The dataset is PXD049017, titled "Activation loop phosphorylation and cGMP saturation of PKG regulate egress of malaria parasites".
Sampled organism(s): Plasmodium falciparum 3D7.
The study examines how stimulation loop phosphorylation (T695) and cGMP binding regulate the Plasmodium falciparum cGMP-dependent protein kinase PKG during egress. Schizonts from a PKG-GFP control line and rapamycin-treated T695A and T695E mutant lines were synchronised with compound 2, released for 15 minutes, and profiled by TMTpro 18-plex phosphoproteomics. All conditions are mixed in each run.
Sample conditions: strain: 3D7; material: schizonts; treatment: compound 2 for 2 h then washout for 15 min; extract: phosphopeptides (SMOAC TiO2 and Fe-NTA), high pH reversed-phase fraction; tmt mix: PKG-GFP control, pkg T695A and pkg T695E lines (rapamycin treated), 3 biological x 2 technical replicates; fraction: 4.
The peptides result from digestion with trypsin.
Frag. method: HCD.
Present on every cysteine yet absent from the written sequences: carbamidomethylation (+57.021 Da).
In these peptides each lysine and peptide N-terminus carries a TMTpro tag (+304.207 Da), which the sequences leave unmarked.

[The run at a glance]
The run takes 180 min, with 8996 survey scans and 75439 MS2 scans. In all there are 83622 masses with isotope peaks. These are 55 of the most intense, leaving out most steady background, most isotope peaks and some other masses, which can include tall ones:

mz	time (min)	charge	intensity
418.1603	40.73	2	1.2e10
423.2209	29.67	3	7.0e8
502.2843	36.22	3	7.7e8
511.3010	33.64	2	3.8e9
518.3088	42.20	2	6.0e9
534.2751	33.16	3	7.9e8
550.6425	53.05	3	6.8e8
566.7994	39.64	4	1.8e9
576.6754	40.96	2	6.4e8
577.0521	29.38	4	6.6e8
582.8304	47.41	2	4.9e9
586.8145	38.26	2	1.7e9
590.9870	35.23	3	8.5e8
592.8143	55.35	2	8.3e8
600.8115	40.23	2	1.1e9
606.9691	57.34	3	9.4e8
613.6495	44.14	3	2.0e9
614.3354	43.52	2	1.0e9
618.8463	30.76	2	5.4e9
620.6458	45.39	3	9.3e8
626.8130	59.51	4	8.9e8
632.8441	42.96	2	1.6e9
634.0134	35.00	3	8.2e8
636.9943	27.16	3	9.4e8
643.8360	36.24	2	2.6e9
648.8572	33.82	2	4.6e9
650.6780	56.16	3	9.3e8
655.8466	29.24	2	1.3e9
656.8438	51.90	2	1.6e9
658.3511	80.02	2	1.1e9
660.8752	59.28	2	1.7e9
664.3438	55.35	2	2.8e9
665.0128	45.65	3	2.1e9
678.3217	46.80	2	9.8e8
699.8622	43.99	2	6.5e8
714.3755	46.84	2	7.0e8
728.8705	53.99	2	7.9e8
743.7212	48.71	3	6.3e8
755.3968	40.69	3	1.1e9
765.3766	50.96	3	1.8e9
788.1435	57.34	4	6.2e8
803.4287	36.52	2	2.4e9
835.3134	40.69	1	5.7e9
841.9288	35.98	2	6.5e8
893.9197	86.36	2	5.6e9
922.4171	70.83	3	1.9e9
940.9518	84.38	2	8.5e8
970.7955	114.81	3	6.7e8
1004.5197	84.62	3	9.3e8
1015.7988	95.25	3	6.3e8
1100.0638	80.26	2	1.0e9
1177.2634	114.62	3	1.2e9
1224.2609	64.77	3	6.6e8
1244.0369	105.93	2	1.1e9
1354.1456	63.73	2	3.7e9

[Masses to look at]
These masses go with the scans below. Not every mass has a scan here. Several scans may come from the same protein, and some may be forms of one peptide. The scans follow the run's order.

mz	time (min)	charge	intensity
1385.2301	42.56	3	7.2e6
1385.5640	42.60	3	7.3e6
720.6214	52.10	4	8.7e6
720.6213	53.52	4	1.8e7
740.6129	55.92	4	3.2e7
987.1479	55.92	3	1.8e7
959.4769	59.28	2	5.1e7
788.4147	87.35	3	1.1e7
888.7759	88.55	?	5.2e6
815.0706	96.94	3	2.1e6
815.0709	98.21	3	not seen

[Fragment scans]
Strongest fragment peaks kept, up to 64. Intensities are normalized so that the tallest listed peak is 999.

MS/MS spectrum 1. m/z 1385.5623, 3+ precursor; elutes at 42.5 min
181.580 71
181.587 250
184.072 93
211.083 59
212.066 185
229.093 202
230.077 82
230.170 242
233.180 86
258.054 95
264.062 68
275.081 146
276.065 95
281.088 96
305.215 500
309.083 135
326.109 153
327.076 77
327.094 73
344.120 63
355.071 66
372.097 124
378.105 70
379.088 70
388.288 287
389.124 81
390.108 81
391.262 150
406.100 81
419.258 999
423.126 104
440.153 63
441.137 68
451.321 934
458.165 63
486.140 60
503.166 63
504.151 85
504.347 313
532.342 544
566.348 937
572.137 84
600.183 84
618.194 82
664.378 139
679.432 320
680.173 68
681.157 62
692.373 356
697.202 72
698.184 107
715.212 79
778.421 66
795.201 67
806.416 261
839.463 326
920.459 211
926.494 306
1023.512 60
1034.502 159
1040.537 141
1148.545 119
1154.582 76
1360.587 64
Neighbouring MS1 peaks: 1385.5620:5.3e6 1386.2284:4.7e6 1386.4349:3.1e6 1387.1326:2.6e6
Ion assignments:
451.321 y1 +K
566.348 y2 +D
679.432 y3 +I
839.463 y4 +C
926.494 y5 +S
1040.537 y6 +N
1154.582 y7 +N
419.258 b1 +N
532.342 b2 +I
692.373 b3 +C
806.416 b4 +N
920.459 b5 +N
1034.502 b6 +N
1148.545 b7 +N
1023.512 y6-NH3
1360.587 b9-NH3
391.262 a1
504.347 a2
664.378 a3
778.421 a4
229.093 int. NN
230.077 int. ND
275.081 int. CN
276.065 int. DC
344.120 int. NND
389.124 int. CNN
390.108 int. NDC
458.165 int. NNND
503.166 int. CNNN
504.151 int. NNDC
305.215 intact tag
Top hit: NICNNNNNDCNNNNDCNNNNDCNNSCIDK at M+1 (weak, 45%); alternatively NICNNNNNDCN(+0.98)NNNDCNNNNDCNNSCIDK (very weak, 5%); alternatively NICNNNNNDCNNNN(+0.98)DCNNNNDCNNSCIDK (very weak, 5%); alternatively NICNNNNNDCNNNNDCNNN(+0.98)NDCNNSCIDK (very weak, 5%); alternatively none of these (weak, 40%)
The 1 Da shift has two readings: isotope or deamidation.
From: Uncharacterized protein (PF3D7_0916400, C0H539), if the peptide is right

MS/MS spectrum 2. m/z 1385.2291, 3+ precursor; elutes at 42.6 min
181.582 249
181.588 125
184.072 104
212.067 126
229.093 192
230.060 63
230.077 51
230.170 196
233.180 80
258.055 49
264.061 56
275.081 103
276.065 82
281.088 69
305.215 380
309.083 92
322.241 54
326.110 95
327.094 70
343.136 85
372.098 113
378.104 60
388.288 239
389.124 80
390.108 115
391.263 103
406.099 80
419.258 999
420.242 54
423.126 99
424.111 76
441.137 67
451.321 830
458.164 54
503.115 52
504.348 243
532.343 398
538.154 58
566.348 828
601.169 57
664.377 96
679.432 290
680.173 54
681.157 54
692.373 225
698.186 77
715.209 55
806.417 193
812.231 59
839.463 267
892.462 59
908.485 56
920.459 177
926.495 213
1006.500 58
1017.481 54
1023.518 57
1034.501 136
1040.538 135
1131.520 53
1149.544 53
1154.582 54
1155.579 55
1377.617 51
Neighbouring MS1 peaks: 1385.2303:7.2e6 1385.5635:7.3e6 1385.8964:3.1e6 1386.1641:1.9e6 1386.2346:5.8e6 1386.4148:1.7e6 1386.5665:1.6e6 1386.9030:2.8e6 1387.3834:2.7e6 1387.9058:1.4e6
Ion assignments:
451.321 y1 +K
566.348 y2 +D
679.432 y3 +I
839.463 y4 +C
926.495 y5 +S
1040.538 y6 +N
1154.582 y7 +N
419.258 b1 +N
532.343 b2 +I
692.373 b3 +C
806.417 b4 +N
920.459 b5 +N
1034.501 b6 +N
1377.617 b9 +NND
908.485 y5-H2O
1023.518 y6-NH3
1017.481 b6-NH3
1131.520 b7-NH3
391.263 a1
504.348 a2
664.377 a3
892.462 a5
229.093 int. NN
230.077 int. ND
275.081 int. CN
276.065 int. DC
343.136 int. NNN
389.124 int. CNN
390.108 int. NDC
458.164 int. NNND
305.215 intact tag
1155.579 y7 iso1
Top hit: NICNNNNNDCNNNNDCNNNNDCNNSCIDK (very strong, 99%)
From: Uncharacterized protein (PF3D7_0916400, C0H539)

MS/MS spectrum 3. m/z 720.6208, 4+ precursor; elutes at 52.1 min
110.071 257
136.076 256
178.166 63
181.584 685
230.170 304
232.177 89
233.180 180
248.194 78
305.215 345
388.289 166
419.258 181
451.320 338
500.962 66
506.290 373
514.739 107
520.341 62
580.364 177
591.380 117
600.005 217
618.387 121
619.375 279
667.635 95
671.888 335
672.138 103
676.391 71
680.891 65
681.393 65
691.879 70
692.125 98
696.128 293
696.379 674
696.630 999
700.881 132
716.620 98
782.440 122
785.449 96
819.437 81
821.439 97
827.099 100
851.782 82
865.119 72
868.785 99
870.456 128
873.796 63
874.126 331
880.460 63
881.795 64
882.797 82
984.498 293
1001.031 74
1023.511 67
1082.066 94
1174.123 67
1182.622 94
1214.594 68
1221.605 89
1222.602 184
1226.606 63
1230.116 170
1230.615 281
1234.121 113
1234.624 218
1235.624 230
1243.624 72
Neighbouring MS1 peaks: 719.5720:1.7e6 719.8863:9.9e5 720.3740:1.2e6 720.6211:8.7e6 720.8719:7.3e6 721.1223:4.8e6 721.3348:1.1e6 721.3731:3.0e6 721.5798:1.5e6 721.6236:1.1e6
Ion assignments:
451.320 y1 +K
580.364 y2 +E
419.258 b1 +N
506.290 b2 +S
619.375 b3 +I
782.440 b4 +Y
984.498 b6 +SD
1082.066 y13-H3PO4++
1222.602 y15-NH3++
591.380 a3
696.128 parent-H3PO4++++
136.076 imm(Y)
305.215 intact tag
696.379 parent-H3PO4++++ iso1
696.630 parent-H3PO4++++ iso2
Top hit: NSIYSDTQS(+79.97)SKREDEK (very weak, 35%); alternatively NSIYSDTQSS(+79.97)KREDEK (very weak, 35%); alternatively NSIYSDT(+79.97)QSSKREDEK (very weak, 15%)
The site of the modification is ambiguous.
From: Rhomboid-like protease (PF3D7_0506900, Q8I433)

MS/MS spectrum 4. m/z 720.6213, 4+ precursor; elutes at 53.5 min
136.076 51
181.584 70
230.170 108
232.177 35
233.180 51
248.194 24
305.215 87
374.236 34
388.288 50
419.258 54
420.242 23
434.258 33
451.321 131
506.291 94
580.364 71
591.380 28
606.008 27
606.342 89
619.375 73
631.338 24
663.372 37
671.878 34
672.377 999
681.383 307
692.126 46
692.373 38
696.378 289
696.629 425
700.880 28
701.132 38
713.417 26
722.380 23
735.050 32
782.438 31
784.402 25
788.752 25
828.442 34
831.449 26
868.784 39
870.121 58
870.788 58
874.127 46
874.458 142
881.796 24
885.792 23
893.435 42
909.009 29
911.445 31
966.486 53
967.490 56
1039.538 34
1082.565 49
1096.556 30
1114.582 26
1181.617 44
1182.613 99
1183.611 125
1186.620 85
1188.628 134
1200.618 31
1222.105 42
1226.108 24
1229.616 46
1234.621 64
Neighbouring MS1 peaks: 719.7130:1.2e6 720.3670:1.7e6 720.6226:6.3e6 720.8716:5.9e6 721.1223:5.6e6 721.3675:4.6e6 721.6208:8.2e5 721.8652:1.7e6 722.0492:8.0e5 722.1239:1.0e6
Ion assignments:
451.321 y1 +K
580.364 y2 +E
606.008 y10+++
419.258 b1 +N
506.291 b2 +S
619.375 b3 +I
782.438 b4 +Y
1222.105 y15-H2O++
966.486 b6-H3PO4
591.380 a3
136.076 imm(Y)
305.215 intact tag
967.490 b6-H3PO4 iso1
Top hit: NSIYS(+79.97)DTQSSKREDEK (weak, 45%); alternatively NSIYSDTQS(+79.97)SKREDEK (very weak, 15%); alternatively NSIYSDTQSS(+79.97)KREDEK (very weak, 15%); alternatively NSIYSDT(+79.97)QSSKREDEK (very weak, 10%)
The site of the modification is ambiguous.
From: Rhomboid-like protease (PF3D7_0506900, Q8I433)

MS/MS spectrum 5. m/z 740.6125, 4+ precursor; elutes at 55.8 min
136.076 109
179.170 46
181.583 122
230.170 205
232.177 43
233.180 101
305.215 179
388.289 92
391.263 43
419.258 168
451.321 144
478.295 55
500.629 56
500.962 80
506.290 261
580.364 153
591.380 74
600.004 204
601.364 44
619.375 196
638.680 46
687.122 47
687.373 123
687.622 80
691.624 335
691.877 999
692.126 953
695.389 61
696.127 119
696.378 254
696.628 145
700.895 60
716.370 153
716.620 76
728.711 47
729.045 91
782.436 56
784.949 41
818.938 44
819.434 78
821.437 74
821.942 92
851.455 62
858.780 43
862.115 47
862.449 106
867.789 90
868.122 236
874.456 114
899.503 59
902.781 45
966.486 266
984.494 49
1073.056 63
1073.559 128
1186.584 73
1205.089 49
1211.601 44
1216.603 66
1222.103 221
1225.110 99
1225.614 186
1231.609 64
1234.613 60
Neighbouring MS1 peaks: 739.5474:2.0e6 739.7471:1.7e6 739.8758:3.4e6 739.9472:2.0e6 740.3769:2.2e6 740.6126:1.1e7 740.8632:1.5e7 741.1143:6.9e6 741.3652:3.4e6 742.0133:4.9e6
Ion assignments:
451.321 y1 +K
580.364 y2 +E
695.389 y3 +D
419.258 b1 +N
506.290 b2 +S
619.375 b3 +I
782.436 b4 +Y
784.949 y8-H3PO4++
899.503 y10-H3PO4++
1222.103 y15-H3PO4++
601.364 b3-H2O
851.455 b5-H3PO4
966.486 b6-H3PO4
391.263 a1
478.295 a2
591.380 a3
136.076 imm(Y)
305.215 intact tag
Top hit: NSIYS(+79.97)DTQSS(+79.97)KREDEK (weak, 45%); alternatively NSIYS(+79.97)DTQS(+79.97)SKREDEK (weak, 40%)
The site of the modification is ambiguous.
From: Rhomboid-like protease (PF3D7_0506900, Q8I433)

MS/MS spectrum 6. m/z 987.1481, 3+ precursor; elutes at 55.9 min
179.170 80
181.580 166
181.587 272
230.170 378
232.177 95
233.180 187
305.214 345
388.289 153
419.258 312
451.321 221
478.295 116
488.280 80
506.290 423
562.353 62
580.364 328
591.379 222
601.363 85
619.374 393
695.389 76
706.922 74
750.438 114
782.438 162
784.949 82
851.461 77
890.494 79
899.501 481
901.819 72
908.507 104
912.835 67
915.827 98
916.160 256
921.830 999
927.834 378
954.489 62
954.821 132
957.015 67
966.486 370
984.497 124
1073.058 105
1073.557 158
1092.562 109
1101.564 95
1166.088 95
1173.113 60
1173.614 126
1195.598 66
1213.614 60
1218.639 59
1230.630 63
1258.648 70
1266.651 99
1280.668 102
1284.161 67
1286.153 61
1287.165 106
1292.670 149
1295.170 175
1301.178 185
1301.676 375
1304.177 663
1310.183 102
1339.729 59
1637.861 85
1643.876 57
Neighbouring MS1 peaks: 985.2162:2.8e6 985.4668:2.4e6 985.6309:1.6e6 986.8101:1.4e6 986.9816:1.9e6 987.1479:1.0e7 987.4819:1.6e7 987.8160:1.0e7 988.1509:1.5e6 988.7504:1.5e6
Ion assignments:
451.321 y1 +K
580.364 y2 +E
695.389 y3 +D
706.922 y6++ +KRE
750.438 y7++ +S
419.258 b1 +N
506.290 b2 +S
619.374 b3 +I
782.438 b4 +Y
562.353 y2-H2O
784.949 y8-H3PO4++
899.501 y10-H3PO4++
957.015 y11-H3PO4++
488.280 b2-H2O
601.363 b3-H2O
851.461 b5-H3PO4
966.486 b6-H3PO4
1195.598 b8-H3PO4
478.295 a2
591.379 a3
954.489 parent-H3PO4+++
305.214 intact tag
954.821 parent-H3PO4+++ iso1
Top hit: NSIYS(+79.97)DTQS(+79.97)SKREDEK (strong, 85%); alternatively NSIYS(+79.97)DTQSS(+79.97)KREDEK (very weak, 10%)
The site of the modification is ambiguous.
From: Rhomboid-like protease (PF3D7_0506900, Q8I433)

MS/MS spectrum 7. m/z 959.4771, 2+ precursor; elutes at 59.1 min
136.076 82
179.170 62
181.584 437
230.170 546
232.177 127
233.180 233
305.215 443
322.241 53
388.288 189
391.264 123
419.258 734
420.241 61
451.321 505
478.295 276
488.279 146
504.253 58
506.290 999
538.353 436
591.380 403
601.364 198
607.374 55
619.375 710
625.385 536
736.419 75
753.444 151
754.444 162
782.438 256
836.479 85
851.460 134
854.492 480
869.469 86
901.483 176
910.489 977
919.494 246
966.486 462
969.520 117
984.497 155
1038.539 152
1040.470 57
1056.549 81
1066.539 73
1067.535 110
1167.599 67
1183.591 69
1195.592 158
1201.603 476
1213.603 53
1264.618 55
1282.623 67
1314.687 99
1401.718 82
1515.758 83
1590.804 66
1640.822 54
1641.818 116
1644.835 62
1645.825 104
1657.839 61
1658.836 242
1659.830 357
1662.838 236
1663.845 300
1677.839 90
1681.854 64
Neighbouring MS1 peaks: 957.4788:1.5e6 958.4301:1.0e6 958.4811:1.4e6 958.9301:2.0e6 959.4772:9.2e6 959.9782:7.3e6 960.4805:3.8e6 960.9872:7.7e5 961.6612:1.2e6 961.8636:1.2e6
Compared with scan 6, this peptide measures about 1041.48 Da lighter. Recurring here: that scan's b1, b2, b3, b4 and y1.
Ion assignments:
451.321 y1 +K
538.353 y2 +S
625.385 y3 +S
753.444 y4 +Q
854.492 y5 +T
969.520 y6 +D
419.258 b1 +N
506.290 b2 +S
619.375 b3 +I
782.438 b4 +Y
607.374 y3-H2O
736.419 y4-NH3
836.479 y5-H2O
1038.539 y7-H3PO4
1201.603 y8-H3PO4
1314.687 y9-H3PO4
1401.718 y10-H3PO4
488.279 b2-H2O
601.364 b3-H2O
851.460 b5-H3PO4
966.486 b6-H3PO4
1067.535 b7-H3PO4
1195.592 b8-H3PO4
1282.623 b9-H3PO4
391.264 a1
478.295 a2
591.380 a3
754.444 a4
910.489 parent-H3PO4++
136.076 imm(Y)
305.215 intact tag
Top hit: NSIYS(+79.97)DTQSSK (moderate, 80%); alternatively NSIYSDT(+79.97)QSSK (very weak, 20%)
The site of the modification is ambiguous.
From: Rhomboid-like protease (PF3D7_0506900, Q8I433)

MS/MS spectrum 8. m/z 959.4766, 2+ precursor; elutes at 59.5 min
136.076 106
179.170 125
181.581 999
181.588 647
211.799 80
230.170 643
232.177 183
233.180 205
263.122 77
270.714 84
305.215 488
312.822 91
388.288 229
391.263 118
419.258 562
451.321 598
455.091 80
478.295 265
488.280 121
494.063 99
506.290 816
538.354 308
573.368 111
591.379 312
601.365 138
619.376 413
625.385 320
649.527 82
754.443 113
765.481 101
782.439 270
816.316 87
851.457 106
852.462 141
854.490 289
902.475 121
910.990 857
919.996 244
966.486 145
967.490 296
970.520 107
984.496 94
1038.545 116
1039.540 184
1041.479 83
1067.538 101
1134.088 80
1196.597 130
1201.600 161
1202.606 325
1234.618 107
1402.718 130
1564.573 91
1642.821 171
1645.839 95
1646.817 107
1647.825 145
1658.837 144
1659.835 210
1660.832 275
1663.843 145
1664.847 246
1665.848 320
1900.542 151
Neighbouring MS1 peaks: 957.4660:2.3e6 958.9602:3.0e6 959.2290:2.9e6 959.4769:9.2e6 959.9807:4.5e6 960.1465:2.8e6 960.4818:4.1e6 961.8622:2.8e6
Against scan 6, the neutral mass is about 1041.48 Da lighter. Recurring here: that scan's b1, b2, b3, b4 and y1.
Ion assignments:
451.321 y1 +K
538.354 y2 +S
625.385 y3 +S
854.490 y5 +TQ
419.258 b1 +N
506.290 b2 +S
619.376 b3 +I
782.439 b4 +Y
1038.545 y7-H3PO4
1201.600 y8-H3PO4
488.280 b2-H2O
601.365 b3-H2O
851.457 b5-H3PO4
966.486 b6-H3PO4
1067.538 b7-H3PO4
391.263 a1
478.295 a2
591.379 a3
754.443 a4
136.076 imm(Y)
305.215 intact tag
Top hit: NSIYS(+79.97)DTQSSK (strong, 90%); alternatively NSIYSDT(+79.97)QSSK (very weak, 10%)
The site of the modification is ambiguous.
From: Rhomboid-like protease (PF3D7_0506900, Q8I433)

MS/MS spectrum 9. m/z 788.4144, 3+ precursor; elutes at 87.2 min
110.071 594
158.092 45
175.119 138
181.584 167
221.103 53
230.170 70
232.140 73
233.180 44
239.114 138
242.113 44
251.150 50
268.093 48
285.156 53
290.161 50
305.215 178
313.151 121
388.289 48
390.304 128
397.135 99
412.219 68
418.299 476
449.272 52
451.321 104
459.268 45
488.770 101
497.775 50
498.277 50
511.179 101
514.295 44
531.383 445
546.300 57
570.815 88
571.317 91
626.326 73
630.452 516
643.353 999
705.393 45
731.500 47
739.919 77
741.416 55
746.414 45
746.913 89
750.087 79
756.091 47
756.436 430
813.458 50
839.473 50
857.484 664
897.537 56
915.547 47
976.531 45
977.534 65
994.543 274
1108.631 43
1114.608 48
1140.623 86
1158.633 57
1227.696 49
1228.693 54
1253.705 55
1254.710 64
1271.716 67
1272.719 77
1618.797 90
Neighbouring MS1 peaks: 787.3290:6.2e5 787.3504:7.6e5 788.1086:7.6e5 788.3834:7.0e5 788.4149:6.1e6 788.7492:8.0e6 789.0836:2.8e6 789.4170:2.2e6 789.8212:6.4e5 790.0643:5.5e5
Ion assignments:
175.119 y1 +R
232.140 y2 +G
459.268 y5 +GAV
546.300 y6 +S
643.353 y7 +P
756.436 y8 +L
857.484 y9 +T
994.543 y10 +H
497.775 y10++
418.299 b1 +I
531.383 b2 +I
630.452 b3 +V
731.500 b4 +T
158.092 y1-NH3
626.326 y7-NH3
839.473 y9-H2O
976.531 y10-H2O
488.770 y10-H2O++
915.547 b6-H3PO4
1158.633 b8-H3PO4
1271.716 b9-H3PO4
390.304 a1
221.103 int. HT-H2O
239.114 int. HT
242.113 int. PSG
251.150 int. LH
285.156 int. GAVG
313.151 int. PSGA
412.219 int. PSGAV
110.071 imm(H)
305.215 intact tag
498.277 y10++ iso1
1272.719 b9-H3PO4 iso1
Top hit: IIVTS(+79.97)DENLHTLPSGAVGR (very strong, 98%)
From: Rhomboid-like protease (PF3D7_0506900, Q8I433)

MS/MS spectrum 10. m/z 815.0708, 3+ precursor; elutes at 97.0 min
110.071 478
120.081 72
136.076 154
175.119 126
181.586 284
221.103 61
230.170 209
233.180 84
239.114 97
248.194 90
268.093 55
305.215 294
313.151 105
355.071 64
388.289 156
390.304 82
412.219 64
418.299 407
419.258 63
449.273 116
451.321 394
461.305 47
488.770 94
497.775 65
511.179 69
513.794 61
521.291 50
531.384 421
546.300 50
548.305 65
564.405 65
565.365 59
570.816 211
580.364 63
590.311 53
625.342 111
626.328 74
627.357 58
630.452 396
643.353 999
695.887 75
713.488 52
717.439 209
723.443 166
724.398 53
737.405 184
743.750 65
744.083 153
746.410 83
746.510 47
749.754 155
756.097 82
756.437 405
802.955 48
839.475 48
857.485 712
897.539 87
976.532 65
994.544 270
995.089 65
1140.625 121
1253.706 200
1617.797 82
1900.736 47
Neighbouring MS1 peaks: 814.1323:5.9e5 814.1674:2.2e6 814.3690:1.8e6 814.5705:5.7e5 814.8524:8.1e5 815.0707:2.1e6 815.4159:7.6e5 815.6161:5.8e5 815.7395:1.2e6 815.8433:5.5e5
Relative to scan 9, this peptide measures about 79.97 Da heavier. Shared peaks include scan 9's b3, y1, y6, y7, y8, y9, y10 and y10++.
Ion assignments:
175.119 y1 +R
546.300 y6
643.353 y7 +P
756.437 y8 +L
857.485 y9 +T
994.544 y10 +H
497.775 y10++
418.299 b1 +I
531.384 b2 +I
630.452 b3 +V
625.342 y7-H2O
626.328 y7-NH3
839.475 y9-H2O
976.532 y10-H2O
488.770 y10-H2O++
713.488 b4-H3PO4
390.304 a1
221.103 int. HT-H2O
239.114 int. HT
313.151 int. PSGA
412.219 int. PSGAV
110.071 imm(H)
305.215 intact tag
Top hit: IIVT(+79.97)S(+79.97)DENLHTLPSGAVGR (very strong, 99%)
From: Rhomboid-like protease (PF3D7_0506900, Q8I433)

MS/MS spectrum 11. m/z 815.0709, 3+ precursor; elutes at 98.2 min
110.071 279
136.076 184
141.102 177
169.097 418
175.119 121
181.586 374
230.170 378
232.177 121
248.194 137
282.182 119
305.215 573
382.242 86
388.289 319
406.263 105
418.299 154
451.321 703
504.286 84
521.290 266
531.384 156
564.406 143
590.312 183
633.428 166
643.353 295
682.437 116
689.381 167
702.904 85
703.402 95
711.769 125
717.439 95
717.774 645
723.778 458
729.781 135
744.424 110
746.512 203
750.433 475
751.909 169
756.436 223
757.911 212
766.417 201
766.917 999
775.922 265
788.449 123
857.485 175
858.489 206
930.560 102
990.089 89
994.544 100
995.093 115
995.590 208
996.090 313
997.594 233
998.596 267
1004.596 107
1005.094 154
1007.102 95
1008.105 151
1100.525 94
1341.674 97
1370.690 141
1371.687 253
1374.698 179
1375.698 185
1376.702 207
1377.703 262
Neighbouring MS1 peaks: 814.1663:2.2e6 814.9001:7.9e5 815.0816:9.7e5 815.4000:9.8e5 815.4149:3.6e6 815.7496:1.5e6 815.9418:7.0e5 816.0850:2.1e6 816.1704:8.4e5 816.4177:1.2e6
Same precursor as scan 10. Shared peaks include that scan's b1, b2, y1, y7, y8, y9 and y10.
Ion assignments:
175.119 y1 +R
643.353 y7
756.436 y8 +L
857.485 y9 +T
994.544 y10 +H
418.299 b1 +I
531.384 b2 +I
110.071 imm(H)
305.215 intact tag
Top hit: IIVT(+79.97)S(+79.97)DENLHTLPSGAVGR (strong, 90%)
From: Rhomboid-like protease (PF3D7_0506900, Q8I433)

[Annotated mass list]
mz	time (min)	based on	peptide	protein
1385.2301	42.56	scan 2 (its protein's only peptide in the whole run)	NICNNNNNDCNNNNDCNNNNDCNNSCIDK	Uncharacterized protein (C0H539) (rests on one peptide)
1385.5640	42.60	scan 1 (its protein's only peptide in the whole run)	NICNNNNNDCNNNNDCNNNNDCNNSCIDK at M+1 (only a guess)	Uncharacterized protein (C0H539), if the peptide is right (rests on one peptide)
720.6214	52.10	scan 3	NSIYSDTQS(+79.97)SKREDEK (site uncertain)	Rhomboid-like protease (Q8I433)
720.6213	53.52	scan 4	NSIYS(+79.97)DTQSSKREDEK (site uncertain)	Rhomboid-like protease (Q8I433)
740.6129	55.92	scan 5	NSIYS(+79.97)DTQSS(+79.97)KREDEK (site uncertain)	Rhomboid-like protease (Q8I433)
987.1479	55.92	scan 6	NSIYS(+79.97)DTQS(+79.97)SKREDEK (site uncertain)	Rhomboid-like protease (Q8I433)
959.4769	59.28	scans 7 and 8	NSIYS(+79.97)DTQSSK (site uncertain)	Rhomboid-like protease (Q8I433)
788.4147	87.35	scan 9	IIVTS(+79.97)DENLHTLPSGAVGR	Rhomboid-like protease (Q8I433)
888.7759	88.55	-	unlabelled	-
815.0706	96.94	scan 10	IIVT(+79.97)S(+79.97)DENLHTLPSGAVGR	Rhomboid-like protease (Q8I433)
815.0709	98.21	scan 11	IIVT(+79.97)S(+79.97)DENLHTLPSGAVGR	Rhomboid-like protease (Q8I433)

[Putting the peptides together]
- Scans 3, 4, 5, 6, 7, 8, 9, 10 and 11: 3 peptides of Rhomboid-like protease (PF3D7_0506900, Q8I433). These scans cover residues 201-216 and 278-296 of its 759 residues.